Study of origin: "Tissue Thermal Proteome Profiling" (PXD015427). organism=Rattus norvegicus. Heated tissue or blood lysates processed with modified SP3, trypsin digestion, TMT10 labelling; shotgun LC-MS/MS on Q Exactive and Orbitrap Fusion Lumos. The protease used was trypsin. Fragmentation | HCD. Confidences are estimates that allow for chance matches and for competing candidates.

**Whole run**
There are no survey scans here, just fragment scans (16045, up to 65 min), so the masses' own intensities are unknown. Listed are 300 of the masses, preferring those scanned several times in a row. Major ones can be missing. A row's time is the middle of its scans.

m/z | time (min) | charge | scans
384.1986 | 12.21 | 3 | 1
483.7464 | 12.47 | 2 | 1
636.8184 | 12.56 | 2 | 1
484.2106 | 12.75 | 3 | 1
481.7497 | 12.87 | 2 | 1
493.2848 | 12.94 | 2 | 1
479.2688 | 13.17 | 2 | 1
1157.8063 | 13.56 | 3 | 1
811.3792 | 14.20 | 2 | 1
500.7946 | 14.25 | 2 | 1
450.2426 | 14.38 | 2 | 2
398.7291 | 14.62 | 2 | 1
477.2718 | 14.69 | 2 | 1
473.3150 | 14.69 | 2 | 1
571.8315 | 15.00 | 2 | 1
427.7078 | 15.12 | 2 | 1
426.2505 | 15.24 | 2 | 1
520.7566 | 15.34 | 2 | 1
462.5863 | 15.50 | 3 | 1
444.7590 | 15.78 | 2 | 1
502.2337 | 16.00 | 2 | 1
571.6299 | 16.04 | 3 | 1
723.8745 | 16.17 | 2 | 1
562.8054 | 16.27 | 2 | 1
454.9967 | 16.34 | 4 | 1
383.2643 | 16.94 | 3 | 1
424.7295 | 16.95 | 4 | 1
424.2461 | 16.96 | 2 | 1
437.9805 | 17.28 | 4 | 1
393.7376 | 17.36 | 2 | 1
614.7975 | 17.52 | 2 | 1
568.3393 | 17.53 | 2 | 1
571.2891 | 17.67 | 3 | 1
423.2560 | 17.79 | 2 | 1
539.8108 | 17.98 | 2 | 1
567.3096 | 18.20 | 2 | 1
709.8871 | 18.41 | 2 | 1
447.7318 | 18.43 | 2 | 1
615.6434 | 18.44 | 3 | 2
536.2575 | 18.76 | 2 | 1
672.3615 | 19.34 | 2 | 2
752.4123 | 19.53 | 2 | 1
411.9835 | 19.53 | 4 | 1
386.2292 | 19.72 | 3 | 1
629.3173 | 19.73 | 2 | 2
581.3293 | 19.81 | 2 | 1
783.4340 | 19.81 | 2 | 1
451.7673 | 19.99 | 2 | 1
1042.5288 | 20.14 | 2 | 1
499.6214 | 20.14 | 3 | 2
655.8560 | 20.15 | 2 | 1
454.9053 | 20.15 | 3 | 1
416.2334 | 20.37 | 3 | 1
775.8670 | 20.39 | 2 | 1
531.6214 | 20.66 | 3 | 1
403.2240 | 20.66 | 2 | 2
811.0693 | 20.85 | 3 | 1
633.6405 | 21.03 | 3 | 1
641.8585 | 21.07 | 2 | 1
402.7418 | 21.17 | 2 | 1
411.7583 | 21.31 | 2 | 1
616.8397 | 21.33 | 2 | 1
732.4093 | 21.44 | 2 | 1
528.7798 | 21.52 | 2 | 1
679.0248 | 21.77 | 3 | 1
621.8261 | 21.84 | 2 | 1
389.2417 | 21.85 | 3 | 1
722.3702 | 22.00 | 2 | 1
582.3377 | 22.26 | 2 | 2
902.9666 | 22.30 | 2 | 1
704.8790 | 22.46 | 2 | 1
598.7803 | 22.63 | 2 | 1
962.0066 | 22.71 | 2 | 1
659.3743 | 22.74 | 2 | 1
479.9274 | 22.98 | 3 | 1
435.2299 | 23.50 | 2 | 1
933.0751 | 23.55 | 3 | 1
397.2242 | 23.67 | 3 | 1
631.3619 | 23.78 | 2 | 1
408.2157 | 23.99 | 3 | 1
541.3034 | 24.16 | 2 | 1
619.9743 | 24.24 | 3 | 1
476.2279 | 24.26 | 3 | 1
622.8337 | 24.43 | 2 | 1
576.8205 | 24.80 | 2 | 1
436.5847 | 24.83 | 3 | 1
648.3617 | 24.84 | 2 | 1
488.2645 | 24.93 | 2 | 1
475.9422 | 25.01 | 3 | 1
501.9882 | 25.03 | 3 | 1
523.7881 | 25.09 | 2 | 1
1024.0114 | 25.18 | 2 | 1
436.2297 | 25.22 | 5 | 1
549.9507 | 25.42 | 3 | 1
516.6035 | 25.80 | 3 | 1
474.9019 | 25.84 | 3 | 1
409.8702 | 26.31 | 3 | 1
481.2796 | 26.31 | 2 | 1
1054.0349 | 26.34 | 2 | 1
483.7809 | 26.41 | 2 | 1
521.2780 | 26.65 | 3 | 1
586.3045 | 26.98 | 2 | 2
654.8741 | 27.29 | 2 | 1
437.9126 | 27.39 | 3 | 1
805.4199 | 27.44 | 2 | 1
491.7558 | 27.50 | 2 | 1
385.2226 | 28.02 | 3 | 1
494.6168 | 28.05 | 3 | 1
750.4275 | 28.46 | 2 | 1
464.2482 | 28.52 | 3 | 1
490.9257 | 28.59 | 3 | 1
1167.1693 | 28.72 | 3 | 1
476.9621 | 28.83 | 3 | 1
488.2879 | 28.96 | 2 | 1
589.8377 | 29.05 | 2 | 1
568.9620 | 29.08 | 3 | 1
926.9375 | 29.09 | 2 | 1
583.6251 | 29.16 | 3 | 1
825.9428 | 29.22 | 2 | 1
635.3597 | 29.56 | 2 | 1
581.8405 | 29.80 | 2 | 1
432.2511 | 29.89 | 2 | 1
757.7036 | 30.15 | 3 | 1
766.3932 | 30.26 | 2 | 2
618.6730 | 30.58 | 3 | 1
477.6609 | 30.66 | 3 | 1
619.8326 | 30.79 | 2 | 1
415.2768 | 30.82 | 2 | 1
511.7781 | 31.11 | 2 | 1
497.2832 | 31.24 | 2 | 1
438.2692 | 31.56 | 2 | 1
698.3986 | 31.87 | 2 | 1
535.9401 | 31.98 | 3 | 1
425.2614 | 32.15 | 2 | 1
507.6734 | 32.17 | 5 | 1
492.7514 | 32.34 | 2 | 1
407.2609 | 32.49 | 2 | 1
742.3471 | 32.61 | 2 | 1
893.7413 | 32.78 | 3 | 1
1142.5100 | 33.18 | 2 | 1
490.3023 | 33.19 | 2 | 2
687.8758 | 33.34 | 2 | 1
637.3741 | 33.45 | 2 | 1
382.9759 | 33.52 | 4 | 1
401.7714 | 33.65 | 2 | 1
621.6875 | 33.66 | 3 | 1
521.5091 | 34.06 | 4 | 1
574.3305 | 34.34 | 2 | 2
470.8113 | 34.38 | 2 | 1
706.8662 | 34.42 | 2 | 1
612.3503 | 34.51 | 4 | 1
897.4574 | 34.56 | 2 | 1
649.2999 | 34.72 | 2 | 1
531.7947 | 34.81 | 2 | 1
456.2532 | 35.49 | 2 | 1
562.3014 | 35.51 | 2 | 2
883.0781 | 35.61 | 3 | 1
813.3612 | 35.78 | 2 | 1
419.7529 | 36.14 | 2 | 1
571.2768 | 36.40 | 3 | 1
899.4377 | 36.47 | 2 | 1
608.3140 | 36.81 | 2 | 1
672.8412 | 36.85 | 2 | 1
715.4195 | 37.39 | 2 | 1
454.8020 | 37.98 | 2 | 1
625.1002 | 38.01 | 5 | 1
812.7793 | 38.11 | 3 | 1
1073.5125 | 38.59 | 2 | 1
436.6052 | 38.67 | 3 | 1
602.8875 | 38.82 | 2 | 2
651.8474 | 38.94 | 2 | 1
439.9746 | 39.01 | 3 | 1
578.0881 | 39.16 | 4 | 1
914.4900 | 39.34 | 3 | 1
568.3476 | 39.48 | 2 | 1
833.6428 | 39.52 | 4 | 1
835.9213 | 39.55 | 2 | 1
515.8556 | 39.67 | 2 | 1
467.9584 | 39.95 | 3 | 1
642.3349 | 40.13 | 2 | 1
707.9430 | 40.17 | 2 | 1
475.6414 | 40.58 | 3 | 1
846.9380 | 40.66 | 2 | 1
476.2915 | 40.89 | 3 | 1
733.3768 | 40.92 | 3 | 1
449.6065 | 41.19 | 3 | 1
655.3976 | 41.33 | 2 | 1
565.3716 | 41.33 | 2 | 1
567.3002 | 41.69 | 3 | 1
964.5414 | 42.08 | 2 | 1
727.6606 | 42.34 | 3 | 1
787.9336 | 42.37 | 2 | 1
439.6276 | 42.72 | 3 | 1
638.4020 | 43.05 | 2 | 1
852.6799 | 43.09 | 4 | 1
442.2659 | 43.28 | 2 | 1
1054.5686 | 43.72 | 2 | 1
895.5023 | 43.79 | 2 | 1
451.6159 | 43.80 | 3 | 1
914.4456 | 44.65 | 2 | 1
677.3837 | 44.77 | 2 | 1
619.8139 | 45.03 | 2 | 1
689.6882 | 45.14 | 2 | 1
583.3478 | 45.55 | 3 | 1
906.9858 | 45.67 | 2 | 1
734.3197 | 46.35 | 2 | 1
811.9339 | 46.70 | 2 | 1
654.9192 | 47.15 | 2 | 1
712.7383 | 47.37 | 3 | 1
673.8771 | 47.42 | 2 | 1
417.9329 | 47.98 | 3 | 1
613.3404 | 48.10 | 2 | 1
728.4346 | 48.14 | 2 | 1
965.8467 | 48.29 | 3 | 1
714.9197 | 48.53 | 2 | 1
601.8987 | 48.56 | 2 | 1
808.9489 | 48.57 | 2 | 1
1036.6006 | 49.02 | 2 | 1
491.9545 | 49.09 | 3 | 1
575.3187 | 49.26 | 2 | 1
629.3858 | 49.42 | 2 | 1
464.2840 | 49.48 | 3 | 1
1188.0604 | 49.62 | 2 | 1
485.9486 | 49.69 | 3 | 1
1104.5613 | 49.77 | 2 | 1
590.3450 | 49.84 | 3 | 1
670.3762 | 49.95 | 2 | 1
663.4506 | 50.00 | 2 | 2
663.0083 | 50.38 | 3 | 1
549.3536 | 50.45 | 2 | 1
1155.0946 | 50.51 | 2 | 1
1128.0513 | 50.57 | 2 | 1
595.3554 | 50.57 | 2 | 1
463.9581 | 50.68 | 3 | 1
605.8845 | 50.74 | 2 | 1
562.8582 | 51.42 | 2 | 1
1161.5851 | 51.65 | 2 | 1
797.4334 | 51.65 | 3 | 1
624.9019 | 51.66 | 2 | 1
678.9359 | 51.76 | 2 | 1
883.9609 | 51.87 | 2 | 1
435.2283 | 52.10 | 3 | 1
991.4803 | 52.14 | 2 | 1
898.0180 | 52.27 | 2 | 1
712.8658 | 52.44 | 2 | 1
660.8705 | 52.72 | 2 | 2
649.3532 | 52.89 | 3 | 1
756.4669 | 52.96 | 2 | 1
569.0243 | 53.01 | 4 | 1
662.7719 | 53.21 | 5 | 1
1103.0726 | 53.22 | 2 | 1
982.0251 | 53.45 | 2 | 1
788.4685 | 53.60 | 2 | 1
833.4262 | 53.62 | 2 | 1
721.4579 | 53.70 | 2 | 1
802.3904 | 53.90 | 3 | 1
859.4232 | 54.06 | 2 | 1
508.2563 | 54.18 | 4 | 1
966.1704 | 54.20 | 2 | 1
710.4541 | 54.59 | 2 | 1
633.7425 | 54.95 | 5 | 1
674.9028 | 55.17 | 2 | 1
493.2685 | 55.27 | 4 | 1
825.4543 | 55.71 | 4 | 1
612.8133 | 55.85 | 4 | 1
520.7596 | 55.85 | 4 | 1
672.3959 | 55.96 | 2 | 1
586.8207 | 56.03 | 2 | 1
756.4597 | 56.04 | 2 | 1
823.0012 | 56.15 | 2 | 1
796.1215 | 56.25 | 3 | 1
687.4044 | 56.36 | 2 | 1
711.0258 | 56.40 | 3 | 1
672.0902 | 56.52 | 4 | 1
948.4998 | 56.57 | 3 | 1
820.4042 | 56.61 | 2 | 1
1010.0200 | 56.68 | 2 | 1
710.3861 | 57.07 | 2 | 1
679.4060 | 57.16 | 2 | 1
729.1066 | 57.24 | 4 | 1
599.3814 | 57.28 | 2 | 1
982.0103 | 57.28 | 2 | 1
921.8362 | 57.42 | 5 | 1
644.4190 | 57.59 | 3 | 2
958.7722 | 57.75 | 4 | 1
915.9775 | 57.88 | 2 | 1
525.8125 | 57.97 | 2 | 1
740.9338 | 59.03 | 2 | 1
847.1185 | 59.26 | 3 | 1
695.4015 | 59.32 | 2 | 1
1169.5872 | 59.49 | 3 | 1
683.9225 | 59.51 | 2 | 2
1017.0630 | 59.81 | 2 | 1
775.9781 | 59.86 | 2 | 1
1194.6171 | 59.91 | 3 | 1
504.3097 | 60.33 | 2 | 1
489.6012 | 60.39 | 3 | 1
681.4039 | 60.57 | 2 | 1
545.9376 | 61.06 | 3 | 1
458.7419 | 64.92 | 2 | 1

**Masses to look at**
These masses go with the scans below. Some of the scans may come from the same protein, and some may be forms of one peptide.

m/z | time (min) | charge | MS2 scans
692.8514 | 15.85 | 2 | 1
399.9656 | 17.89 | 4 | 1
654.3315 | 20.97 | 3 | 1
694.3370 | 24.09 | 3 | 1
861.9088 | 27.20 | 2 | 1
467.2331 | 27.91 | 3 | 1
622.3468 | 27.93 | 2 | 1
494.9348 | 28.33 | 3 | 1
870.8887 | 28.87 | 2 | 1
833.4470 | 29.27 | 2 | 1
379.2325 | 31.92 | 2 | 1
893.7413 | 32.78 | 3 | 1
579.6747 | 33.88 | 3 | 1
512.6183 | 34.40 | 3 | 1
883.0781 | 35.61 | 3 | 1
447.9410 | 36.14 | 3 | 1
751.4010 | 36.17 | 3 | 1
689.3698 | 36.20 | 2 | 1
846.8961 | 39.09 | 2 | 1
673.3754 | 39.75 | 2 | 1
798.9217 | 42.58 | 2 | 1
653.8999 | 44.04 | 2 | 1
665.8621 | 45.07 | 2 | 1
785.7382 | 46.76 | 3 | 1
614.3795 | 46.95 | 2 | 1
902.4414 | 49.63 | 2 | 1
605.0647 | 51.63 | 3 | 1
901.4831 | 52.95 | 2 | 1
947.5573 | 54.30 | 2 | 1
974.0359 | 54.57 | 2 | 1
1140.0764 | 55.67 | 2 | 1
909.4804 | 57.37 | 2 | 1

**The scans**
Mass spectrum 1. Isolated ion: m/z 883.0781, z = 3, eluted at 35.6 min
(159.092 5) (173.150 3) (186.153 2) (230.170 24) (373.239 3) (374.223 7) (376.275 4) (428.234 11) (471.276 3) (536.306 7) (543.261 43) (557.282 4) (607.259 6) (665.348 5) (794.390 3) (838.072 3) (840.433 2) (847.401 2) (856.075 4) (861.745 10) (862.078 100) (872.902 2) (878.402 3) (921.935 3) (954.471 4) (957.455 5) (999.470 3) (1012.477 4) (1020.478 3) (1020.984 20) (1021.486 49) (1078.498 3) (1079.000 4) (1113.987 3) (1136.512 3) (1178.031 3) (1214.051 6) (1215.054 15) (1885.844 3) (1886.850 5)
Annotated peaks: 376.28 = y1; 536.31 = y2; 665.35 = y3; 794.39 = y4; 957.46 = y5; 557.28 = y6^2; 921.94 = y12^2; 1020.98 = y14^2; 1078.50 = y15^2; 607.26 = b3; 1012.48 = y14-NH3^2; 428.23 = b2-CH4SO; 543.26 = b3-CH4SO; 840.43 = b6-CH4SO; 954.47 = b7-CH4SO; 861.75 = p-CH4SO^3; 159.09 = immonium W; 230.17 = tag ion; 1079.00 = y15^2 M+1
Match: (tmt)-M(ox)DDPTVNWSNERYEEC(cam)K(tmt)
Match confidence: firm, 99%
Close rivals: nothing close
Protein: G1 to S phase transition 1 (Gspt1, M0RC00)

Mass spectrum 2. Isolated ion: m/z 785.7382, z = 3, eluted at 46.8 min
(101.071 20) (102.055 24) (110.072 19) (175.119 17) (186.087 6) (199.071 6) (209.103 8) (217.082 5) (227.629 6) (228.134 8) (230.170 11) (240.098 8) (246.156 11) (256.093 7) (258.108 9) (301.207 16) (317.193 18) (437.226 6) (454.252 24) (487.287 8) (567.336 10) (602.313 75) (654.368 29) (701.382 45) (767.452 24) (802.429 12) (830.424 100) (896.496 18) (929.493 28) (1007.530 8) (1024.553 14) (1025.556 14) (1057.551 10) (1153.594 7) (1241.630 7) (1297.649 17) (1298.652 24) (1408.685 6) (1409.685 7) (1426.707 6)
Annotated peaks: 175.12 = y1; 246.16 = y2; 317.19 = y3; 454.25 = y4; 227.63 = y4^2; 567.34 = y5; 654.37 = y6; 767.45 = y7; 896.50 = y8; 1024.55 = y9; 1153.59 = y10; 1297.65 = y12; 301.21 = b1; 487.29 = b2; 602.31 = b3; 701.38 = b4; 830.42 = b5; 929.49 = b6; 1057.55 = b7; 437.23 = y4-NH3; 1007.53 = y9-NH3; 1408.69 = y13-NH3; 802.43 = a5; 186.09 = int QG; 199.07 = int SE-H2O; 209.10 = int HA; 217.08 = int SE; 228.13 = int VQ; 240.10 = int EQ-H2O; 258.11 = int EQ; 101.07 = immonium Q; 102.06 = immonium E; 110.07 = immonium H; 230.17 = tag ion; 1025.56 = y9 M+1; 1298.65 = y12 M+1; 1409.69 = y13-NH3 M+1
Match: (tmt)-AWDVEVQGSEQELSLHAAR with an M+1 precursor
Match confidence: firm, 99%
Close rivals: nothing close
Protein: Aldehyde dehydrogenase family 16 member A1 (Aldh16a1, Q3T1L0)

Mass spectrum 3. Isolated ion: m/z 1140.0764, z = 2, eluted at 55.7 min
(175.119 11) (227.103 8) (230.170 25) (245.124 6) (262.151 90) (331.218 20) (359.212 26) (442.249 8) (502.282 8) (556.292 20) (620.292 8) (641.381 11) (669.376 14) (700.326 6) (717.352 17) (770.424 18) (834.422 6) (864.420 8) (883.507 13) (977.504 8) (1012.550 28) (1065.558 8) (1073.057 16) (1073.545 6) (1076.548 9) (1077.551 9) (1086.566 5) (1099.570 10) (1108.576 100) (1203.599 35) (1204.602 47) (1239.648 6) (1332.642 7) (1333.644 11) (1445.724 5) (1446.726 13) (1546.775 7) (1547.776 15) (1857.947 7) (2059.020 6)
Annotated peaks: 175.12 = y1; 262.15 = y2; 717.35 = y7; 864.42 = y8; 977.50 = y9; 1203.60 = y11; 1332.64 = y12; 1445.72 = y13; 1546.78 = y14; 359.21 = b1; 620.29 = b3; 834.42 = b5; 1076.55 = b7; 245.12 = y2-NH3; 700.33 = y7-NH3; 442.25 = b2-CH4SO; 556.29 = b3-CH4SO; 669.38 = b4-CH4SO; 770.42 = b5-CH4SO; 883.51 = b6-CH4SO; 1012.55 = b7-CH4SO; 331.22 = a1; 230.17 = tag ion; 1077.55 = b7 M+1; 1204.60 = y11 M+1; 1333.64 = y12 M+1
Match: (tmt)-EM(ox)NLTLEPEIFPAATDSR
Match confidence: firm, 99%
Close rivals: nothing close
Protein: Aminoacylase-1A (Acy1a, Q6AYS7)

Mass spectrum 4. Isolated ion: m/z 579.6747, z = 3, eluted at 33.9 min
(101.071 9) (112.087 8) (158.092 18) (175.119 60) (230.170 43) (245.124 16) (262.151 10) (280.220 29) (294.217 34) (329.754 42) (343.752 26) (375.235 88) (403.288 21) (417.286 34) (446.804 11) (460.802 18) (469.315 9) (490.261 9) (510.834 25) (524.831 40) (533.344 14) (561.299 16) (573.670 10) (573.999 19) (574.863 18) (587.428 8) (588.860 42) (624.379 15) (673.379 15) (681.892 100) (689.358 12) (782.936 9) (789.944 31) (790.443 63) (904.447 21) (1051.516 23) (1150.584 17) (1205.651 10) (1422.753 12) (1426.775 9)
Annotated peaks: 175.12 = y1; 262.15 = y2; 375.24 = y3; 490.26 = y4; 561.30 = y5; 689.36 = y6; 904.45 = y8; 1051.52 = y9; 1150.58 = y10; 587.43 = b1; 294.22 = b1^2; 343.75 = b2^2; 417.29 = b3^2; 460.80 = b4^2; 524.83 = b5^2; 588.86 = b6^2; 624.38 = b7^2; 681.89 = b8^2; 158.09 = y1-NH3; 245.12 = y2-NH3; 673.38 = b8-NH3^2; 573.67 = p-H2O^3; 574.00 = p-NH3^3; 101.07 = immonium Q; 112.09 = immonium R-NH3; 230.17 = tag ion
Match: (tmt)-K(tmt)VFSQQADLSR
Match confidence: firm, 99%
Close rivals: nothing close
Protein: Serine protease inhibitor A3L (Serpina3l, P05544) (or a close relative)

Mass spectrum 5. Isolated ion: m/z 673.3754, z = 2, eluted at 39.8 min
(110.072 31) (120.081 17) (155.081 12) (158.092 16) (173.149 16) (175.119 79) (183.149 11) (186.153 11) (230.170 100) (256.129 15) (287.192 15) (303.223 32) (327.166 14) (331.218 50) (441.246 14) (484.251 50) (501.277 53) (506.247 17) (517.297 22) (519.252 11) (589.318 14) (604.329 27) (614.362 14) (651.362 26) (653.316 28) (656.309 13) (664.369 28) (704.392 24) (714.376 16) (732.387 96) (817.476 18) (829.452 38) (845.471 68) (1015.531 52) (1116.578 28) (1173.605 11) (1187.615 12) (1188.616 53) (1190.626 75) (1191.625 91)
Annotated peaks: 175.12 = y1; 501.28 = y5; 614.36 = y6; 829.45 = y8; 1015.53 = y9; 331.22 = b1; 517.30 = b2; 604.33 = b3; 732.39 = b4; 845.47 = b5; 158.09 = y1-NH3; 484.25 = y5-NH3; 714.38 = b4-H2O; 303.22 = a1; 704.39 = a4; 817.48 = a5; 664.37 = p-H2O^2; 155.08 = int PG; 256.13 = int PGT; 327.17 = int PGTA; 230.17 = tag ion
Match: (tmt)-TWSQLPGTAR
Match confidence: firm, 99%
Close rivals: nothing close
Protein: Aldehyde dehydrogenase family 16 member A1 (Aldh16a1, Q3T1L0)

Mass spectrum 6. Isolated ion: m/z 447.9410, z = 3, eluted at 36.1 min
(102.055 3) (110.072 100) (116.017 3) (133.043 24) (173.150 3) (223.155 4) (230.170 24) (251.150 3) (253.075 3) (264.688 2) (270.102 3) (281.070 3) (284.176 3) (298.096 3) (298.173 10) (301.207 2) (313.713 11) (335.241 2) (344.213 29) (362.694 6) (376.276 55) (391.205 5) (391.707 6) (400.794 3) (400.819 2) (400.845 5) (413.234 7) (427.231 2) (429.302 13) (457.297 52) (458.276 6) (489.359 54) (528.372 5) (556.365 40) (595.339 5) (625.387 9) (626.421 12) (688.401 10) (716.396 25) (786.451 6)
Annotated peaks: 376.28 = y1; 489.36 = y2; 626.42 = y3; 313.71 = y3^2; 786.45 = y4; 344.21 = b1; 457.30 = b2; 556.37 = b3; 716.40 = b4; 427.23 = b5^2; 429.30 = a2; 528.37 = a3; 688.40 = a4; 223.16 = int HL-CO; 251.15 = int HL; 270.10 = int C(cam)H-CO; 298.10 = int C(cam)H; 110.07 = immonium H; 133.04 = immonium C(cam); 230.17 = tag ion
Match: (tmt)-NLVC(cam)HLK(tmt)
Match confidence: firm, 99%
Close rivals: nothing close
Protein: Interferon-induced GTP-binding protein Mx1 (Mx1, P18588) (or a close relative)

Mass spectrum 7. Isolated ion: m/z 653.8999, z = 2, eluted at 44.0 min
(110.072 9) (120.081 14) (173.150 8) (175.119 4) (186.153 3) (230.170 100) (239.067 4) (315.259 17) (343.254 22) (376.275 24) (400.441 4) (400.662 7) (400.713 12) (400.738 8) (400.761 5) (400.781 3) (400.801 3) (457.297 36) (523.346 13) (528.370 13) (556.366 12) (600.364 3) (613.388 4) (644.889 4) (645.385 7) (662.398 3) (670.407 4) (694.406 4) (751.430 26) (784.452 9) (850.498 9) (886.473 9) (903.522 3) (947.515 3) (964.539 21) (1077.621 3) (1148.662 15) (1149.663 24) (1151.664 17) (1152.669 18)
Annotated peaks: 376.28 = y1; 523.35 = y2; 694.41 = y4; 751.43 = y5; 850.50 = y6; 964.54 = y7; 343.25 = b1; 457.30 = b2; 556.37 = b3; 613.39 = b4; 670.41 = b5; 784.45 = b6; 947.52 = y7-NH3; 315.26 = a1; 528.37 = a3; 644.89 = p-H2O^2; 645.39 = p-NH3^2; 120.08 = immonium F; 230.17 = tag ion
Match: (tmt)-LNVGGNFK(tmt)
Match confidence: firm, 99%
Close rivals: nothing close
Protein: Apolipoprotein B-100 (Apob, Q7TMA5)

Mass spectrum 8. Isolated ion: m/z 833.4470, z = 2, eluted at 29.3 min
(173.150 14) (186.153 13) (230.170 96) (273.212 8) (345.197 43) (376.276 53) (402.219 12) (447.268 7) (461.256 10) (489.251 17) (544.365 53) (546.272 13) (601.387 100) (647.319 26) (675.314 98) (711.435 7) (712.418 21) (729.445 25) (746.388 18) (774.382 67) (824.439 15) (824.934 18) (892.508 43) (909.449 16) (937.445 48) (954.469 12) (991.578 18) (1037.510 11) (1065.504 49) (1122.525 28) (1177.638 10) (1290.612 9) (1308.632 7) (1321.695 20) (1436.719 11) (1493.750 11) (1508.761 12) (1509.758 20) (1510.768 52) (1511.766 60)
Annotated peaks: 376.28 = y1; 544.37 = y3; 601.39 = y4; 729.45 = y5; 892.51 = y6; 991.58 = y7; 1177.64 = y9; 1321.70 = y11; 345.20 = b1; 402.22 = b2; 489.25 = b3; 546.27 = b4; 675.31 = b5; 774.38 = b6; 937.45 = b7; 1065.50 = b8; 1122.53 = b9; 1290.61 = b11; 712.42 = y5-NH3; 461.26 = a3; 647.32 = a5; 746.39 = a6; 909.45 = a7; 1037.51 = a8; 824.44 = p-H2O^2; 824.93 = p-NH3^2; 230.17 = tag ion
Match: (tmt)-N(deam)GSGEVYQGPAK(tmt)
Match confidence: firm, 99%
Close rivals: nothing close
Protein: Peroxisomal multifunctional enzyme type 2 (Hsd17b4, P97852)

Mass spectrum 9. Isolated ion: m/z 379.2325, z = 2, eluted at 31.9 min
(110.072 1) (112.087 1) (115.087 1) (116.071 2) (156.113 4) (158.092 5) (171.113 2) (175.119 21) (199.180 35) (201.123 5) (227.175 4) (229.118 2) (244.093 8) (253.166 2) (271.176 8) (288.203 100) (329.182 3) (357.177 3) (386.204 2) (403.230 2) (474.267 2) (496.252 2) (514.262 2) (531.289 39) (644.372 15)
Annotated peaks: 175.12 = y1; 288.20 = y2; 403.23 = y3; 474.27 = y4; 531.29 = y5; 644.37 = y6; 227.18 = b2; 158.09 = y1-NH3; 271.18 = y2-NH3; 386.20 = y3-NH3; 514.26 = y5-NH3; 199.18 = a2; 171.11 = int LG; 201.12 = int DI-CO; 229.12 = int DI; 244.09 = int GAD; 357.18 = int LGAD; 112.09 = immonium R-NH3
Match: LLGADIR
Match confidence: good, 90%
Close rivals: IIGADLR - speculative, 5%; ILGADLR - speculative, 5%
I/L variants: identical fragment masses.
Protein: Bifunctional glutamate/proline--tRNA ligase (Eprs1, A0A8I6GJ92) (or a close relative)

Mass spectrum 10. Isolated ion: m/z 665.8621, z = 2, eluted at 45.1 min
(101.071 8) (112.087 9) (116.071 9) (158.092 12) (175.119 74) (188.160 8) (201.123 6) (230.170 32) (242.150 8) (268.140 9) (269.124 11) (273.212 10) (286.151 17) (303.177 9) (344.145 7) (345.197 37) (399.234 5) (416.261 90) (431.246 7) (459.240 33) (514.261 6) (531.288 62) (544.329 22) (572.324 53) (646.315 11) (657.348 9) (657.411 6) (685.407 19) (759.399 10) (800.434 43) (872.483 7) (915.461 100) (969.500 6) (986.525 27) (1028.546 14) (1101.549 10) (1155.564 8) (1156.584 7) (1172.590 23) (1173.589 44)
Annotated peaks: 175.12 = y1; 303.18 = y2; 416.26 = y3; 531.29 = y4; 646.32 = y5; 759.40 = y6; 872.48 = y7; 986.53 = y8; 345.20 = b1; 459.24 = b2; 572.32 = b3; 685.41 = b4; 800.43 = b5; 915.46 = b6; 1028.55 = b7; 158.09 = y1-NH3; 286.15 = y2-NH3; 399.23 = y3-NH3; 514.26 = y4-NH3; 969.50 = y8-NH3; 431.25 = a2; 544.33 = a3; 657.41 = a4; 657.35 = p-NH3^2; 242.15 = int LQ; 344.15 = int IDD; 101.07 = immonium Q; 112.09 = immonium R-NH3; 230.17 = tag ion
Match: (tmt)-DNLIDDLQR
Match confidence: firm, 99%
Close rivals: nothing close
Protein: Desmin (Des, P48675)

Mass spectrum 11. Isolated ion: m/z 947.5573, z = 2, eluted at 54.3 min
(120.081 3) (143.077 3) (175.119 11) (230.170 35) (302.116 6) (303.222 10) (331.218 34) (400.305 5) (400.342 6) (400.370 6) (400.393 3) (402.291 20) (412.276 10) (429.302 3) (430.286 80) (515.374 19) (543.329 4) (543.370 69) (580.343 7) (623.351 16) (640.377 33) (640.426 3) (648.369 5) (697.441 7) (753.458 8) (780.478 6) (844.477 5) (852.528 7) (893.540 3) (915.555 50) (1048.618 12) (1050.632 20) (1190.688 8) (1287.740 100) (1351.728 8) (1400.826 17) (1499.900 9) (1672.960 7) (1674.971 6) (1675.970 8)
Annotated peaks: 175.12 = y1; 543.33 = y5; 640.38 = y6; 753.46 = y7; 852.53 = y8; 1050.63 = y10; 1351.73 = y13; 331.22 = b1; 430.29 = b2; 543.37 = b3; 640.43 = b4; 697.44 = b5; 844.48 = b6; 623.35 = y6-NH3; 1190.69 = y12-CH4SO; 1287.74 = y13-CH4SO; 1400.83 = y14-CH4SO; 1499.90 = y15-CH4SO; 412.28 = b2-H2O; 780.48 = b6-CH4SO; 303.22 = a1; 402.29 = a2; 515.37 = a3; 915.56 = p-CH4SO^2; 302.12 = int PGM(ox); 230.17 = tag ion
Match: (tmt)-TVIPGM(ox)PTVIPPGLTR
Match confidence: firm, 99%
Close rivals: nothing close
Protein: Splicing factor 1 (Sf1, F1LM37)

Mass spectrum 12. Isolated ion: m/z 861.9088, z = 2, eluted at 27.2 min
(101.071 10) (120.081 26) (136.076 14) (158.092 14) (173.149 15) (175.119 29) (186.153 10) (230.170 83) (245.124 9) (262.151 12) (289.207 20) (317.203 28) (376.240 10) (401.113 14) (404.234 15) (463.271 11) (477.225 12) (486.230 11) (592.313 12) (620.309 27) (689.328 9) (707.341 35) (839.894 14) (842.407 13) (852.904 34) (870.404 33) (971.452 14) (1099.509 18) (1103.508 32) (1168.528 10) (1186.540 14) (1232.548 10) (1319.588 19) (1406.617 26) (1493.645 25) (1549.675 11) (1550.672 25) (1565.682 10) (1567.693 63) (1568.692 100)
Annotated peaks: 175.12 = y1; 262.15 = y2; 1103.51 = y9; 1232.55 = y10; 1319.59 = y11; 1406.62 = y12; 317.20 = b1; 404.23 = b2; 620.31 = b4; 707.34 = b5; 870.40 = b6; 971.45 = b7; 1099.51 = b8; 1186.54 = b9; 158.09 = y1-NH3; 245.12 = y2-NH3; 689.33 = b5-H2O; 1168.53 = b9-H2O; 289.21 = a1; 376.24 = a2; 463.27 = a3; 592.31 = a4; 842.41 = a6; 852.90 = p-H2O^2; 101.07 = immonium Q; 120.08 = immonium F; 136.08 = immonium Y; 230.17 = tag ion
Match: (tmt)-SSSESYTQSFQSR
Match confidence: firm, 99%
Close rivals: nothing close
Protein: Phosphatidylinositol 4-kinase type 2-alpha (Pi4k2a, Q99M64)

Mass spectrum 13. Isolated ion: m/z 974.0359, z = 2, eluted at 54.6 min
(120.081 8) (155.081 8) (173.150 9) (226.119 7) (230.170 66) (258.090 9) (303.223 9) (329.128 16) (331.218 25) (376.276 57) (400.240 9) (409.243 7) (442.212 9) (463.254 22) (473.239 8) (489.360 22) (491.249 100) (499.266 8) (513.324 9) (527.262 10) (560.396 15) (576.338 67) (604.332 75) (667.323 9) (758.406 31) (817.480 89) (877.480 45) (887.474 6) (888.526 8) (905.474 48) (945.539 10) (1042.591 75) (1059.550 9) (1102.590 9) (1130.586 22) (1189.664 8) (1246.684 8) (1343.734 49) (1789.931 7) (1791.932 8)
Annotated peaks: 376.28 = y1; 489.36 = y2; 560.40 = y3; 817.48 = y5; 945.54 = y7; 1042.59 = y8; 1189.66 = y9; 1246.68 = y10; 1343.73 = y11; 331.22 = b1; 491.25 = b2; 604.33 = b3; 758.41 = b5; 905.47 = b6; 1059.55 = b8; 1130.59 = b9; 473.24 = b2-H2O; 303.22 = a1; 463.25 = a2; 576.34 = a3; 877.48 = a6; 1102.59 = a9; 155.08 = int PG; 226.12 = int PGA; 258.09 = int PC(cam); 329.13 = int APC(cam); 442.21 = int PC(cam)AI; 527.26 = int PGFPGA; 120.08 = immonium F; 230.17 = tag ion
Match: (tmt)-TC(cam)LPGFPGAPC(cam)AIK(tmt)
Match confidence: firm, 99%
Close rivals: nothing close
Protein: Host cell factor 1 (Hcfc1, D3ZN95)

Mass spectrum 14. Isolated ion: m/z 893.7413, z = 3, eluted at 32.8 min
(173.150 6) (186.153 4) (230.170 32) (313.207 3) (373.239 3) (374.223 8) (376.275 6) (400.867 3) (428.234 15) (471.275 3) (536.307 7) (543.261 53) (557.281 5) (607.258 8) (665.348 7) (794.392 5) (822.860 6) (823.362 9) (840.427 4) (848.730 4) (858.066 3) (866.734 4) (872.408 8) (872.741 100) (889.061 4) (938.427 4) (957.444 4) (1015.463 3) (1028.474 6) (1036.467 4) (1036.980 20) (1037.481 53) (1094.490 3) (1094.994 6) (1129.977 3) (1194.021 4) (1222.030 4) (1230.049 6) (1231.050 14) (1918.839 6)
Compared with scan 1, this peptide measures about 31.99 Da heavier. Recurring here: scan 1's b3, y1, y2, y3, y4 and y6^2. Shifted by that mass, divided by the ion's charge: scan 1's y14^2 to 1036.98, y15^2 to 1094.49.
Annotated peaks: 376.28 = y1; 536.31 = y2; 665.35 = y3; 794.39 = y4; 557.28 = y6^2; 1036.98 = y14^2; 1094.49 = y15^2; 607.26 = b3; 822.86 = y10-NH3^2; 1028.47 = y14-NH3^2; 428.23 = b2-CH4SO; 543.26 = b3-CH4SO; 840.43 = b6-CH4SO; 872.41 = p-CH4SO^3; 230.17 = tag ion; 823.36 = y10-NH3^2 M+1; 1094.99 = y15^2 M+1
Match: (tmt)-M(ox)DDPTVNW(diox)SNERYEEC(cam)K(tmt)
Match confidence: fair, 65%
Close rivals: nothing close
Protein: G1 to S phase transition 1 (Gspt1, M0RC00), if the peptide is right

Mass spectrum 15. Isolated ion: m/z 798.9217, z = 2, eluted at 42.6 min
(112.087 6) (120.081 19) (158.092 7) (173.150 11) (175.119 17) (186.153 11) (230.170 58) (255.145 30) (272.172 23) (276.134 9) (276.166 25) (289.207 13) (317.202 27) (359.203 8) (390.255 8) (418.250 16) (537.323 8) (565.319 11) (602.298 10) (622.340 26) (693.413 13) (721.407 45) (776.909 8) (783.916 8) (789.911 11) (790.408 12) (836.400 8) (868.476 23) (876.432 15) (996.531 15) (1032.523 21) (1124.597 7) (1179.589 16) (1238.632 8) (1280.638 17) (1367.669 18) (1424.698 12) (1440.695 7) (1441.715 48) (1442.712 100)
Annotated peaks: 175.12 = y1; 272.17 = y2; 359.20 = y3; 876.43 = y7; 1032.52 = y9; 1179.59 = y10; 1280.64 = y11; 317.20 = b1; 418.25 = b2; 565.32 = b3; 622.34 = b4; 721.41 = b5; 868.48 = b6; 996.53 = b7; 1124.60 = b8; 1238.63 = b9; 158.09 = y1-NH3; 255.15 = y2-NH3; 289.21 = a1; 390.26 = a2; 537.32 = a3; 693.41 = a5; 789.91 = p-H2O^2; 790.41 = p-NH3^2; 276.13 = int FQ; 112.09 = immonium R-NH3; 120.08 = immonium F; 230.17 = tag ion
Match: (tmt)-STFGVFQQNSPR
Match confidence: firm, 99%
Close rivals: nothing close
Protein: a variant or close relative of Interferon-induced GTP-binding protein Mx1 (Mx1, P18588)

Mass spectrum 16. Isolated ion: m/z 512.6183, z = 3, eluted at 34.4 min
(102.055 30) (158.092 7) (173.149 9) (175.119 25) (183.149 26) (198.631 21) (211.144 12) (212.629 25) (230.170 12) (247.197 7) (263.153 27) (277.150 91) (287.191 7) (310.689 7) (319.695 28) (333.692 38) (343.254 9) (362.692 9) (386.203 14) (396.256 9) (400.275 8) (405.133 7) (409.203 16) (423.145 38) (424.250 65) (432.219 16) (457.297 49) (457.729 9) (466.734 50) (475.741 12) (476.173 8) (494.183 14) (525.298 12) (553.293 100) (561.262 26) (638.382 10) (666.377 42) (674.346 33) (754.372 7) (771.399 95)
Annotated peaks: 175.12 = y1; 432.22 = y3; 561.26 = y4; 674.35 = y5; 771.40 = y6; 386.20 = y6^2; 287.19 = b1; 424.25 = b2; 212.63 = b2^2; 553.29 = b3; 277.15 = b3^2; 666.38 = b4; 333.69 = b4^2; 158.09 = y1-NH3; 754.37 = y6-NH3; 396.26 = a2; 525.30 = a3; 638.38 = a4; 183.15 = int PL-CO; 211.14 = int PL; 102.06 = immonium E; 230.17 = tag ion
Match: (tmt)-GHELVPLEQER
Match confidence: firm, 99%
Close rivals: nothing close
Protein: E3 ubiquitin-protein ligase TRIM47 (Trim47, A6HKU0)

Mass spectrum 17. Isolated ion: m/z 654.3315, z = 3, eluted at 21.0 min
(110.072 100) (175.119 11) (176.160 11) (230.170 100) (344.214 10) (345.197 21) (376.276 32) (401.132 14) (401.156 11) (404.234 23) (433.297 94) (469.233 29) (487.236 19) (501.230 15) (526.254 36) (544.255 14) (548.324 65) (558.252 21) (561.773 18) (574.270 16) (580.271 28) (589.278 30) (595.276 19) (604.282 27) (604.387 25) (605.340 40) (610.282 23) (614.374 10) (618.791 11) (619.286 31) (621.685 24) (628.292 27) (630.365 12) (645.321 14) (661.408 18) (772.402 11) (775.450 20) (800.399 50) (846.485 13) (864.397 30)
Annotated peaks: 376.28 = y1; 433.30 = y2; 548.32 = y3; 661.41 = y4; 775.45 = y5; 846.49 = y6; 864.40 = b6; 501.23 = b7^2; 558.25 = b8^2; 800.40 = b6-CH4SO; 110.07 = immonium H; 230.17 = tag ion
Match: (tmt)-AEM(ox)TGEHNANLN(deam)GK(tmt)
Match confidence: firm, 99%
Close rivals: nothing close
Protein: Apolipoprotein B-100 (Apob, Q7TMA5)

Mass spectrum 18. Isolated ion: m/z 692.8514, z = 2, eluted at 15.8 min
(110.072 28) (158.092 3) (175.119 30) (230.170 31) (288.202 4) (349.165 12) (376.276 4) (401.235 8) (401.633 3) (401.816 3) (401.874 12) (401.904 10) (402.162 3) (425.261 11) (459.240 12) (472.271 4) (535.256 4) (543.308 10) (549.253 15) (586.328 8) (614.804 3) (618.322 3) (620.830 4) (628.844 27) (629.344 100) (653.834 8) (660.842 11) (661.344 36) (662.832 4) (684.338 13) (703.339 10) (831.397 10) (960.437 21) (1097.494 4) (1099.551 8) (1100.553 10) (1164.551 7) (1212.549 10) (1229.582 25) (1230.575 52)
Annotated peaks: 175.12 = y1; 288.20 = y2; 425.26 = y3; 401.24 = b2; 472.27 = b3; 543.31 = b4; 703.34 = b5; 831.40 = b6; 960.44 = b7; 1097.49 = b8; 549.25 = b8^2; 158.09 = y1-NH3; 684.34 = p-NH3^2; 110.07 = immonium H; 230.17 = tag ion
Match: (tmt)-GNAAC(cam)QEHLR
Match confidence: firm, 99%
Close rivals: nothing close
Protein: Bifunctional glutamate/proline--tRNA ligase (Eprs1, A0A8I6GJ92)

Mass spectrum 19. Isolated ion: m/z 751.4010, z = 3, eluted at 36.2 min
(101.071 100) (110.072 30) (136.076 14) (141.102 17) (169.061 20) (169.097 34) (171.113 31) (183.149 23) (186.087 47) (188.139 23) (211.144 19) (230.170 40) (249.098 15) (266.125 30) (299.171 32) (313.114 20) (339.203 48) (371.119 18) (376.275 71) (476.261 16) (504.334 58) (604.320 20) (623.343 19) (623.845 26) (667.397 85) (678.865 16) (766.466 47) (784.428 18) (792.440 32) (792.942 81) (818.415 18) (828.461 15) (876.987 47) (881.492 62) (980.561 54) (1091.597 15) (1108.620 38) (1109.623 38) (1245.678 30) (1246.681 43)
Annotated peaks: 376.28 = y1; 504.33 = y2; 667.40 = y3; 766.47 = y4; 881.49 = y5; 980.56 = y6; 1108.62 = y7; 1245.68 = y8; 623.34 = y8^2; 792.44 = y11^2; 171.11 = b2; 299.17 = b3; 1091.60 = y7-NH3; 678.87 = y9-NH3^2; 141.10 = int PA-CO; 169.10 = int PA; 183.15 = int PL-CO; 186.09 = int GQ; 211.14 = int PL; 266.13 = int QH; 339.20 = int PLQ; 476.26 = int PLQH; 604.32 = int PLQHQ; 101.07 = immonium Q; 110.07 = immonium H; 136.08 = immonium Y; 230.17 = tag ion; 623.85 = y8^2 M+1; 1109.62 = y7 M+1; 1246.68 = y8 M+1
Match: LGQSDPAPLQHQVDVYQK(tmt)
Match confidence: firm, 99%
Close rivals: nothing close
Protein: Transketolase (Tkt, P50137)

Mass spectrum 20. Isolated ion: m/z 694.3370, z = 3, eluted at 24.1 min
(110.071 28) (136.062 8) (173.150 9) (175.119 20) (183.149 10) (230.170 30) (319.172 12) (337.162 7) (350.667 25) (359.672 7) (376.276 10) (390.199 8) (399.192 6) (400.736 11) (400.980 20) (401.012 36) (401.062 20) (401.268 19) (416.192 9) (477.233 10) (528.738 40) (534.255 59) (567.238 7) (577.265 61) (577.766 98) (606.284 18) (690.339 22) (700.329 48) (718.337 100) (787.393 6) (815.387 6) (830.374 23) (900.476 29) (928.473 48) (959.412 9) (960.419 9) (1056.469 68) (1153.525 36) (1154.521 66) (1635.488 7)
Annotated peaks: 175.12 = y1; 319.17 = y3; 606.28 = y6; 830.37 = y8; 959.41 = y9; 1056.47 = y10; 528.74 = y10^2; 1153.53 = y11; 577.27 = y11^2; 390.20 = b1; 477.23 = b2; 534.26 = b3; 718.34 = b5; 815.39 = b6; 928.47 = b7; 700.33 = b5-H2O; 690.34 = a5; 787.39 = a6; 900.48 = a7; 110.07 = immonium H; 230.17 = tag ion; 960.42 = y9 M+1
Match: (tmt)-C(cam)SGPSPLPPEHSGTEGSR
Match confidence: firm, 99%
Close rivals: nothing close
Protein: RGD1309543 protein (Ppp1r18, G3V629)

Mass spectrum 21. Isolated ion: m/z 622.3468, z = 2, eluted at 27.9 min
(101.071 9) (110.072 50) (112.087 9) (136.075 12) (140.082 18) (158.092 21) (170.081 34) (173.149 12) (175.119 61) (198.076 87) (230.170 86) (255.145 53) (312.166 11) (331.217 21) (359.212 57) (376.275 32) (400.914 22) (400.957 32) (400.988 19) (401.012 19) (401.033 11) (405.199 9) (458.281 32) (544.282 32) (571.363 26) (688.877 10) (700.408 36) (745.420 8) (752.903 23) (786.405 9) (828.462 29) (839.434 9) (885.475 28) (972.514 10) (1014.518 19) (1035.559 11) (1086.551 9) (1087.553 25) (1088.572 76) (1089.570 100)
Annotated peaks: 175.12 = y1; 544.28 = y5; 786.41 = y7; 885.48 = y8; 359.21 = b1; 458.28 = b2; 571.36 = b3; 700.41 = b4; 828.46 = b5; 972.51 = b7; 158.09 = y1-NH3; 255.15 = y2-NH3; 312.17 = y3-NH3; 331.22 = a1; 101.07 = immonium Q; 112.09 = immonium R-NH3; 230.17 = tag ion
Match: (tmt)-EVLEQSGPR
Match confidence: firm, 99%
Close rivals: nothing close
Protein: Apolipoprotein L 7a like 1 (Apol7al1, A0A0G2JXY3)

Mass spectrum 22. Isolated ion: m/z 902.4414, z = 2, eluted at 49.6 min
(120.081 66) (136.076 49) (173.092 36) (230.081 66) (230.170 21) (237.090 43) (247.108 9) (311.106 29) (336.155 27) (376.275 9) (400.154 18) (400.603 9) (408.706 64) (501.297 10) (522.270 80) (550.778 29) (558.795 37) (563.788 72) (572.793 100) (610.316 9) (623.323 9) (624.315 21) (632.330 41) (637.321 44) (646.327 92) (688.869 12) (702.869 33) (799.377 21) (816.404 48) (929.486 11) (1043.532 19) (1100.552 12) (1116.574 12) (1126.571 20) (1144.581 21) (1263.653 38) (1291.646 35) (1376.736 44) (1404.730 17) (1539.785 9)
Annotated peaks: 237.09 = y2; 400.15 = y3; 501.30 = b2; 816.40 = b5; 929.49 = b6; 1043.53 = b7; 522.27 = b7^2; 1144.58 = b8; 572.79 = b8^2; 1291.65 = b9; 646.33 = b9^2; 1404.73 = b10; 702.87 = b10^2; 173.09 = y2-CH4SO; 336.16 = y3-CH4SO; 799.38 = b5-NH3; 1126.57 = b8-H2O; 563.79 = b8-H2O^2; 637.32 = b9-H2O^2; 1263.65 = a9; 1376.74 = a10; 311.11 = int YM(ox); 120.08 = immonium F; 136.08 = immonium Y; 230.17 = tag ion
Match: (tmt)-RDEADINTFIYM(ox)A
Match confidence: firm, 99%
Close rivals: nothing close
Protein: Cullin-5 (Cul5, Q9JJ31)

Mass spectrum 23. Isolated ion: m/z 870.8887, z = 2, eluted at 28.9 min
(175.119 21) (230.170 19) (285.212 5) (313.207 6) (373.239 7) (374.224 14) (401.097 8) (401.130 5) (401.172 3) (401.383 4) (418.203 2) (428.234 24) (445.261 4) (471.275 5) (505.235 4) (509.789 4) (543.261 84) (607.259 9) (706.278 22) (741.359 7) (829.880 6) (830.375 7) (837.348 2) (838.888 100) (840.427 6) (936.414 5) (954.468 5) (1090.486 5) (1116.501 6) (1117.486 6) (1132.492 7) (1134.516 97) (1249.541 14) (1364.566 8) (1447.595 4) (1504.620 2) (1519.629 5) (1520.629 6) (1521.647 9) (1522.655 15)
Annotated peaks: 175.12 = y1; 418.20 = y3; 505.24 = y4; 837.35 = y6; 936.41 = y7; 1134.52 = y9; 1249.54 = y10; 1364.57 = y11; 607.26 = b3; 706.28 = y5-NH3; 1116.50 = y9-H2O; 1117.49 = y9-NH3; 428.23 = b2-CH4SO; 543.26 = b3-CH4SO; 741.36 = b5-CH4SO; 840.43 = b6-CH4SO; 954.47 = b7-CH4SO; 838.89 = p-CH4SO^2; 230.17 = tag ion
Match: (tmt)-M(ox)DDPTVNW(diox)SNER
Match confidence: good, 85%
Close rivals: nothing close
Protein: G1 to S phase transition 1 (Gspt1, M0RC00)

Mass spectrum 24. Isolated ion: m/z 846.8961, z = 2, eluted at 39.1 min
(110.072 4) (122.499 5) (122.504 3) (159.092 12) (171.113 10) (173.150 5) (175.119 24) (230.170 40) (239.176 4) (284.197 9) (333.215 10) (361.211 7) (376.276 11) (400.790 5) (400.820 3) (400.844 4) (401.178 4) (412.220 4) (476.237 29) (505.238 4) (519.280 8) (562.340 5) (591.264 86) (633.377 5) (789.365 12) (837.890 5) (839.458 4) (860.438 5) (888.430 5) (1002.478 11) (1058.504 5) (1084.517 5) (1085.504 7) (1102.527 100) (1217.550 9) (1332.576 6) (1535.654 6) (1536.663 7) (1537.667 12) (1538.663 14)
Annotated peaks: 175.12 = y1; 505.24 = y4; 1102.53 = y9; 1217.55 = y10; 1332.58 = y11; 361.21 = b1; 476.24 = b2; 591.26 = b3; 789.37 = b5; 888.43 = b6; 1002.48 = b7; 401.18 = y3-NH3; 1084.52 = y9-H2O; 1085.50 = y9-NH3; 333.22 = a1; 860.44 = a6; 837.89 = p-H2O^2; 412.22 = int PTVN; 159.09 = immonium W; 230.17 = tag ion
Match: (tmt)-MDDPTVNWSNER
Match confidence: firm, 99%
Close rivals: nothing close
Protein: G1 to S phase transition 1 (Gspt1, M0RC00)

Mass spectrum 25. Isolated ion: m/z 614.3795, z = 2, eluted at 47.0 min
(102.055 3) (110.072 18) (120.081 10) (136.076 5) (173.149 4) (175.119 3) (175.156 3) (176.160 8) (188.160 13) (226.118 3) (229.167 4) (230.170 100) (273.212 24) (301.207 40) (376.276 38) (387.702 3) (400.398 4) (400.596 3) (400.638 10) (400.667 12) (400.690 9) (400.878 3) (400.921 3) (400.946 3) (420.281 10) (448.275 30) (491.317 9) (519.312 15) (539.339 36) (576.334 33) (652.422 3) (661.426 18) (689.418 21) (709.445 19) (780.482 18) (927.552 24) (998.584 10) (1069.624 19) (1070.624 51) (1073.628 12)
Annotated peaks: 376.28 = y1; 539.34 = y2; 652.42 = y3; 709.45 = y4; 780.48 = y5; 927.55 = y6; 301.21 = b1; 448.28 = b2; 519.31 = b3; 576.33 = b4; 689.42 = b5; 273.21 = a1; 420.28 = a2; 491.32 = a3; 661.43 = a5; 120.08 = immonium F; 136.08 = immonium Y; 230.17 = tag ion
Match: (tmt)-AFAGIYK(tmt)
Match confidence: firm, 99%
Close rivals: nothing close
Protein: Transketolase (Tkt, P50137)

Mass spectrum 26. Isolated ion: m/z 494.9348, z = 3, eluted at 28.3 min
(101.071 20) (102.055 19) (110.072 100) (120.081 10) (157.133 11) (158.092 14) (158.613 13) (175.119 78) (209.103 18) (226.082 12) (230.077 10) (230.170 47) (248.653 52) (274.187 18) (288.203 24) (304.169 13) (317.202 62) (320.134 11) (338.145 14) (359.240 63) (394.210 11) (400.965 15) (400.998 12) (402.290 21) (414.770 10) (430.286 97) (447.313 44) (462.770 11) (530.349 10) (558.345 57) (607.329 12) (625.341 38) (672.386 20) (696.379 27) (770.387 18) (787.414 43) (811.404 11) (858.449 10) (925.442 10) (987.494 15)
Annotated peaks: 175.12 = y1; 288.20 = y2; 359.24 = y3; 248.65 = y4^2; 625.34 = y5; 696.38 = y6; 811.40 = y7; 925.44 = y8; 317.20 = b1; 430.29 = b2; 558.35 = b3; 672.39 = b4; 787.41 = b5; 858.45 = b6; 987.49 = b7; 158.09 = y1-NH3; 607.33 = y5-H2O; 304.17 = y5-H2O^2; 770.39 = b5-NH3; 402.29 = a2; 530.35 = a3; 209.10 = int HA; 230.08 = int ND; 320.13 = int AEH-H2O; 338.15 = int AEH; 101.07 = immonium Q; 102.06 = immonium E; 110.07 = immonium H; 230.17 = tag ion
Match: (tmt)-SLQNDAEHAIR
Match confidence: firm, 99%
Close rivals: nothing close
Protein: Apolipoprotein B-100 (Apob, Q7TMA5)

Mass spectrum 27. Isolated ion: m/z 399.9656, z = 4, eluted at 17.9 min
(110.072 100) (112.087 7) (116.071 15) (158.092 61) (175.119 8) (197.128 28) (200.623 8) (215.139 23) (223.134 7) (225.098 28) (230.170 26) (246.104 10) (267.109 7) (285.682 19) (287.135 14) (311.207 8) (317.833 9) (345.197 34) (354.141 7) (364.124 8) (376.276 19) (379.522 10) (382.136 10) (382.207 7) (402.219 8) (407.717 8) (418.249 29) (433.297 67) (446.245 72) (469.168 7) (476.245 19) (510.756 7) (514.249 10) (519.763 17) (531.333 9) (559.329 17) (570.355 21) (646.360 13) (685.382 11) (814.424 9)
Annotated peaks: 376.28 = y1; 433.30 = y2; 570.36 = y3; 285.68 = y3^2; 685.38 = y4; 814.42 = y5; 407.72 = y5^2; 476.25 = y6^2; 317.83 = y6^3; 519.76 = y7^2; 345.20 = b1; 446.25 = b2; 559.33 = b3; 646.36 = b4; 514.25 = b7^2; 510.76 = y7-H2O^2; 418.25 = a2; 531.33 = a3; 197.13 = int TL-H2O; 215.14 = int TL; 225.10 = int SH; 267.11 = int HE; 354.14 = int SHE; 364.12 = int HED-H2O; 382.14 = int HED; 469.17 = int SHED; 110.07 = immonium H; 230.17 = tag ion
Match: (tmt)-DTLSHEDHGK(tmt)
Match confidence: firm, 99%
Close rivals: nothing close
Protein: Serine protease inhibitor A3L (Serpina3l, P05544)

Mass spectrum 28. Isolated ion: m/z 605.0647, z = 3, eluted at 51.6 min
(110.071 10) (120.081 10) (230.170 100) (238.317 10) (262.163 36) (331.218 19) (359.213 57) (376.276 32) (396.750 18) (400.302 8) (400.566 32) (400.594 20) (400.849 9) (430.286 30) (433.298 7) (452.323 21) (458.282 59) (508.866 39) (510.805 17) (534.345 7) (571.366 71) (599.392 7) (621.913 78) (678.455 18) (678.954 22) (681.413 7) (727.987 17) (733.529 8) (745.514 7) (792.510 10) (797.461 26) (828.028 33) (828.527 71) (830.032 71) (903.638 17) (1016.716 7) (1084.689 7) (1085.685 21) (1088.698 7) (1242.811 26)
Annotated peaks: 376.28 = y1; 733.53 = y2; 903.64 = y4; 452.32 = y4^2; 1016.72 = y5; 508.87 = y5^2; 1242.81 = y7; 621.91 = y7^2; 678.46 = y8^2; 727.99 = y9^2; 359.21 = b1; 458.28 = b2; 571.37 = b3; 797.46 = b5; 331.22 = a1; 430.29 = a2; 599.39 = p-NH3^3; 230.17 = tag ion; 678.95 = y8^2 M+1
Match: (tmt)-EVLPELGIK(tmt)K(tmt)
Match confidence: firm, 99%
Close rivals: nothing close
Protein: Serine protease inhibitor A3L (Serpina3l, P05544) (or a close relative)

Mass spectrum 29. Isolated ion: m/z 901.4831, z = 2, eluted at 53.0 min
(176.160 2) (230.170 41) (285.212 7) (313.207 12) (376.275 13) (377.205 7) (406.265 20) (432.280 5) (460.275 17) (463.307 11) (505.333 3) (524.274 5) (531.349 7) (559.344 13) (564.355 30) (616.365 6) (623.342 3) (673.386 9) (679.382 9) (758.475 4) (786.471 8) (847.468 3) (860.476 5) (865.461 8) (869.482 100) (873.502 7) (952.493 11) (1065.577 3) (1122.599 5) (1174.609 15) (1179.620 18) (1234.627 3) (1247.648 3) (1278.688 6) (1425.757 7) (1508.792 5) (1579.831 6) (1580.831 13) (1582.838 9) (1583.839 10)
Annotated peaks: 376.28 = y1; 463.31 = y2; 564.36 = y3; 679.38 = y4; 865.46 = y5; 952.49 = y6; 1065.58 = y7; 1122.60 = y8; 1179.62 = y9; 1278.69 = y10; 1425.76 = y11; 377.21 = b1; 524.27 = b2; 623.34 = b3; 460.28 = b2-CH4SO; 559.34 = b3-CH4SO; 616.37 = b4-CH4SO; 673.39 = b5-CH4SO; 786.47 = b6-CH4SO; 873.50 = b7-CH4SO; 1174.61 = b9-CH4SO; 869.48 = p-CH4SO^2; 230.17 = tag ion
Match: (tmt)-M(ox)FVGGLSWDTSK(tmt)
Match confidence: firm, 99%
Close rivals: nothing close
Protein: Heterogeneous nuclear ribonucleoprotein A/B (Hnrnpab, A6HE59)

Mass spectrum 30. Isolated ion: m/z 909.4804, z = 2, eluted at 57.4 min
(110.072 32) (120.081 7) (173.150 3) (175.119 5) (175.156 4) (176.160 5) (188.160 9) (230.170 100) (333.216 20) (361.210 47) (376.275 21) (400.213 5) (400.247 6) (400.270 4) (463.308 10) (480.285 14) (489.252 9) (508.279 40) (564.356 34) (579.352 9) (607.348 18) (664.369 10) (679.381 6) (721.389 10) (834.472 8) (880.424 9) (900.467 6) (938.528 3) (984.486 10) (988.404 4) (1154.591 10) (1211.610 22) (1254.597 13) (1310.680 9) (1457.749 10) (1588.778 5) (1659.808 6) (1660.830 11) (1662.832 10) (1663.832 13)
Against scan 29, the neutral mass is about 15.99 Da heavier. Shared peaks include scan 29's y1, y2, y3 and y4.
Annotated peaks: 376.28 = y1; 463.31 = y2; 564.36 = y3; 679.38 = y4; 984.49 = y6; 1154.59 = y8; 1211.61 = y9; 1310.68 = y10; 1457.75 = y11; 361.21 = b1; 508.28 = b2; 607.35 = b3; 664.37 = b4; 721.39 = b5; 834.47 = b6; 1254.60 = b9; 880.42 = y5-NH3; 333.22 = a1; 480.29 = a2; 579.35 = a3; 900.47 = p-H2O^2; 120.08 = immonium F; 230.17 = tag ion
Match: (tmt)-MFVGGLSW(diox)DTSK(tmt)
Match confidence: good, 90%
Close rivals: nothing close
Protein: Heterogeneous nuclear ribonucleoprotein A/B (Hnrnpab, A6HE59)

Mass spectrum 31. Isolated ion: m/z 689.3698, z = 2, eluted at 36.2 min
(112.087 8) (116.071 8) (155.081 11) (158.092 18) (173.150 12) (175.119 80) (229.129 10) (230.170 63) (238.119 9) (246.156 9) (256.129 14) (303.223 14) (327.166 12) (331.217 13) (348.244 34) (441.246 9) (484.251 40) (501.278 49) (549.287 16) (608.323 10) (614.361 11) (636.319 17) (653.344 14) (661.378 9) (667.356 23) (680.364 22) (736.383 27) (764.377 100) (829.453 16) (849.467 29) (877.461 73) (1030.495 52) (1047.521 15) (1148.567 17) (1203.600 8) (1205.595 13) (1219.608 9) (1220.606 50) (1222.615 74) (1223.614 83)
Compared with scan 5, this peptide measures about 31.99 Da heavier. Shared peaks include scan 5's b1, y1, y5, y6 and y8. Moved by the same mass: that scan's b2 to 549.29, b3 to 636.32, b4 to 764.38, b5 to 877.46, y9 to 1047.52.
Annotated peaks: 175.12 = y1; 246.16 = y2; 501.28 = y5; 614.36 = y6; 829.45 = y8; 1047.52 = y9; 331.22 = b1; 549.29 = b2; 636.32 = b3; 764.38 = b4; 877.46 = b5; 158.09 = y1-NH3; 229.13 = y2-NH3; 484.25 = y5-NH3; 1030.50 = y9-NH3; 303.22 = a1; 608.32 = a3; 736.38 = a4; 849.47 = a5; 680.36 = p-H2O^2; 155.08 = int PG; 238.12 = int PGT-H2O; 256.13 = int PGT; 327.17 = int PGTA; 112.09 = immonium R-NH3; 230.17 = tag ion
Match: (tmt)-TW(diox)SQLPGTAR
Match confidence: good, 90%
Close rivals: nothing close
Protein: Aldehyde dehydrogenase family 16 member A1 (Aldh16a1, Q3T1L0)

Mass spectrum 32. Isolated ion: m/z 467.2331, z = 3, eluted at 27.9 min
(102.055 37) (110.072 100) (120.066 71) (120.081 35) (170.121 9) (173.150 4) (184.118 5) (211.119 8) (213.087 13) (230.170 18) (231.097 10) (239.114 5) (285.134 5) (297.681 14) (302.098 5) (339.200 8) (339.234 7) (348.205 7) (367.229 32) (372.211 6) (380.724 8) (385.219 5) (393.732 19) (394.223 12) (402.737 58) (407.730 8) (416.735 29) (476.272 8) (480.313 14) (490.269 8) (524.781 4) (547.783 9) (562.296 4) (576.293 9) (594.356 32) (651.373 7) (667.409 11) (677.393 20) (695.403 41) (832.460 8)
Annotated peaks: 120.07 = y1; 367.23 = b1; 184.12 = b1^2; 480.31 = b2; 594.36 = b3; 297.68 = b3^2; 695.40 = b4; 348.21 = b4^2; 832.46 = b5; 416.74 = b5^2; 490.27 = b6^2; 547.78 = b7^2; 576.29 = b8^2; 102.06 = y1-H2O; 231.10 = y2-H2O; 677.39 = b4-H2O; 339.20 = b4-H2O^2; 407.73 = b5-H2O^2; 339.23 = a1; 667.41 = a4; 211.12 = int TH-CO; 239.11 = int TH; 285.13 = int HF; 302.10 = int N(deam)GE; 110.07 = immonium H; 120.08 = immonium F; 230.17 = tag ion
Match: (tmt)-HLNTHFN(deam)GET
Match confidence: firm, 99%
Close rivals: nothing close
Protein: RCG27070, isoform CRA_c (rCG_27070, A6HLU2)

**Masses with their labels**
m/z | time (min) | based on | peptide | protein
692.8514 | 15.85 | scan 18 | (tmt)-GNAAC(cam)QEHLR | Eprs1
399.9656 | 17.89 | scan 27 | (tmt)-DTLSHEDHGK(tmt) | Serpina3l
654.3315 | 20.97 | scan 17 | (tmt)-AEM(ox)TGEHNANLN(deam)GK(tmt) | Apob
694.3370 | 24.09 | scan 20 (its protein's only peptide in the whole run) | (tmt)-C(cam)SGPSPLPPEHSGTEGSR | Ppp1r18 (rests on one peptide)
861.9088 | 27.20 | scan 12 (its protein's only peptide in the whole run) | (tmt)-SSSESYTQSFQSR | Pi4k2a (rests on one peptide)
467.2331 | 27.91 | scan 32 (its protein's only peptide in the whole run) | (tmt)-HLNTHFN(deam)GET | RCG27070, isoform CRA_c (A6HLU2) (rests on one peptide)
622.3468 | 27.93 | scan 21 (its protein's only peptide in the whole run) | (tmt)-EVLEQSGPR | Apol7al1 (rests on one peptide)
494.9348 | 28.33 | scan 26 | (tmt)-SLQNDAEHAIR | Apob
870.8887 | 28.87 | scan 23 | (tmt)-M(ox)DDPTVNW(diox)SNER | Gspt1
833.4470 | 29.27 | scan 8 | (tmt)-N(deam)GSGEVYQGPAK(tmt) | Hsd17b4
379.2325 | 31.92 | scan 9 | LLGADIR | Eprs1 (or a close relative)
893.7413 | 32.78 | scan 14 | (tmt)-M(ox)DDPTVNW(diox)SNERYEEC(cam)K(tmt) (uncertain) | Gspt1, if the peptide is right
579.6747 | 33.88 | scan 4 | (tmt)-K(tmt)VFSQQADLSR | Serpina3l (or a close relative)
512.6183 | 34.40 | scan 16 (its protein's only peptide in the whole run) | (tmt)-GHELVPLEQER | Trim47 (rests on one peptide)
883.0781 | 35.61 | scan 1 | (tmt)-M(ox)DDPTVNWSNERYEEC(cam)K(tmt) | Gspt1
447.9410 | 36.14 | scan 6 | (tmt)-NLVC(cam)HLK(tmt) | Mx1 (or a close relative)
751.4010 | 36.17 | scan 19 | LGQSDPAPLQHQVDVYQK(tmt) | Tkt
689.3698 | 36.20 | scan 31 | (tmt)-TW(diox)SQLPGTAR | Aldh16a1
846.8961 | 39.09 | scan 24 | (tmt)-MDDPTVNWSNER | Gspt1
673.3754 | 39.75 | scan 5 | (tmt)-TWSQLPGTAR | Aldh16a1
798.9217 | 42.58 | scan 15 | (tmt)-STFGVFQQNSPR | a variant or close relative of Mx1
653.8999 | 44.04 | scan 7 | (tmt)-LNVGGNFK(tmt) | Apob
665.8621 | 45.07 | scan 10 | (tmt)-DNLIDDLQR | Des
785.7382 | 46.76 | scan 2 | (tmt)-AWDVEVQGSEQELSLHAAR with an M+1 precursor | Aldh16a1
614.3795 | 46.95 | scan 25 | (tmt)-AFAGIYK(tmt) | Tkt
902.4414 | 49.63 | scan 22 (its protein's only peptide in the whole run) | (tmt)-RDEADINTFIYM(ox)A | Cul5 (rests on one peptide)
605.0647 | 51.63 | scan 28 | (tmt)-EVLPELGIK(tmt)K(tmt) | Serpina3l (or a close relative)
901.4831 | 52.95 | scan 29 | (tmt)-M(ox)FVGGLSWDTSK(tmt) | Hnrnpab
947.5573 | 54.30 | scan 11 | (tmt)-TVIPGM(ox)PTVIPPGLTR | Sf1
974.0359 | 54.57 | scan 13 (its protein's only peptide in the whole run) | (tmt)-TC(cam)LPGFPGAPC(cam)AIK(tmt) | Hcfc1 (rests on one peptide)
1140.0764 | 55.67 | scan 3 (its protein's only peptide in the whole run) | (tmt)-EM(ox)NLTLEPEIFPAATDSR | Acy1a (rests on one peptide)
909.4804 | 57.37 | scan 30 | (tmt)-MFVGGLSW(diox)DTSK(tmt) | Hnrnpab

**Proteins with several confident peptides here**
- Scans 1, 23 and 24: 2 peptides of G1 to S phase transition 1 (Gspt1, M0RC00). These scans cover residues 359-375 of its 636 residues. Scan 14 may belong here too.
- Scans 2, 5 and 31: 2 peptides of Aldehyde dehydrogenase family 16 member A1 (Aldh16a1, Q3T1L0). These scans cover residues 92-101 and 774-792 of its 802 residues.
- Scans 4, 27 and 28: 3 peptides of Serine protease inhibitor A3L (Serpina3l, P05544). These scans cover residues 27-36 and 322-341 of its 413 residues. 2 of the peptides could also come from a close relative.
- Scans 6 and 15: 2 peptides of Interferon-induced GTP-binding protein Mx1 (Mx1, P18588) or of its close relatives.
- Scans 7, 17 and 26: 3 peptides of Apolipoprotein B-100 (Apob, Q7TMA5). These scans cover residues 1789-1796, 2977-2990 and 4033-4043 of its 4743 residues.
- Scans 9 and 18: 2 peptides of Bifunctional glutamate/proline--tRNA ligase (Eprs1, A0A8I6GJ92). These scans cover residues 130-139 and 1341-1347 of its 1519 residues. 1 of the peptides could also come from a close relative.
- Scans 19 and 25: 2 peptides of Transketolase (Tkt, P50137). These scans cover residues 168-174 and 187-204 of its 623 residues.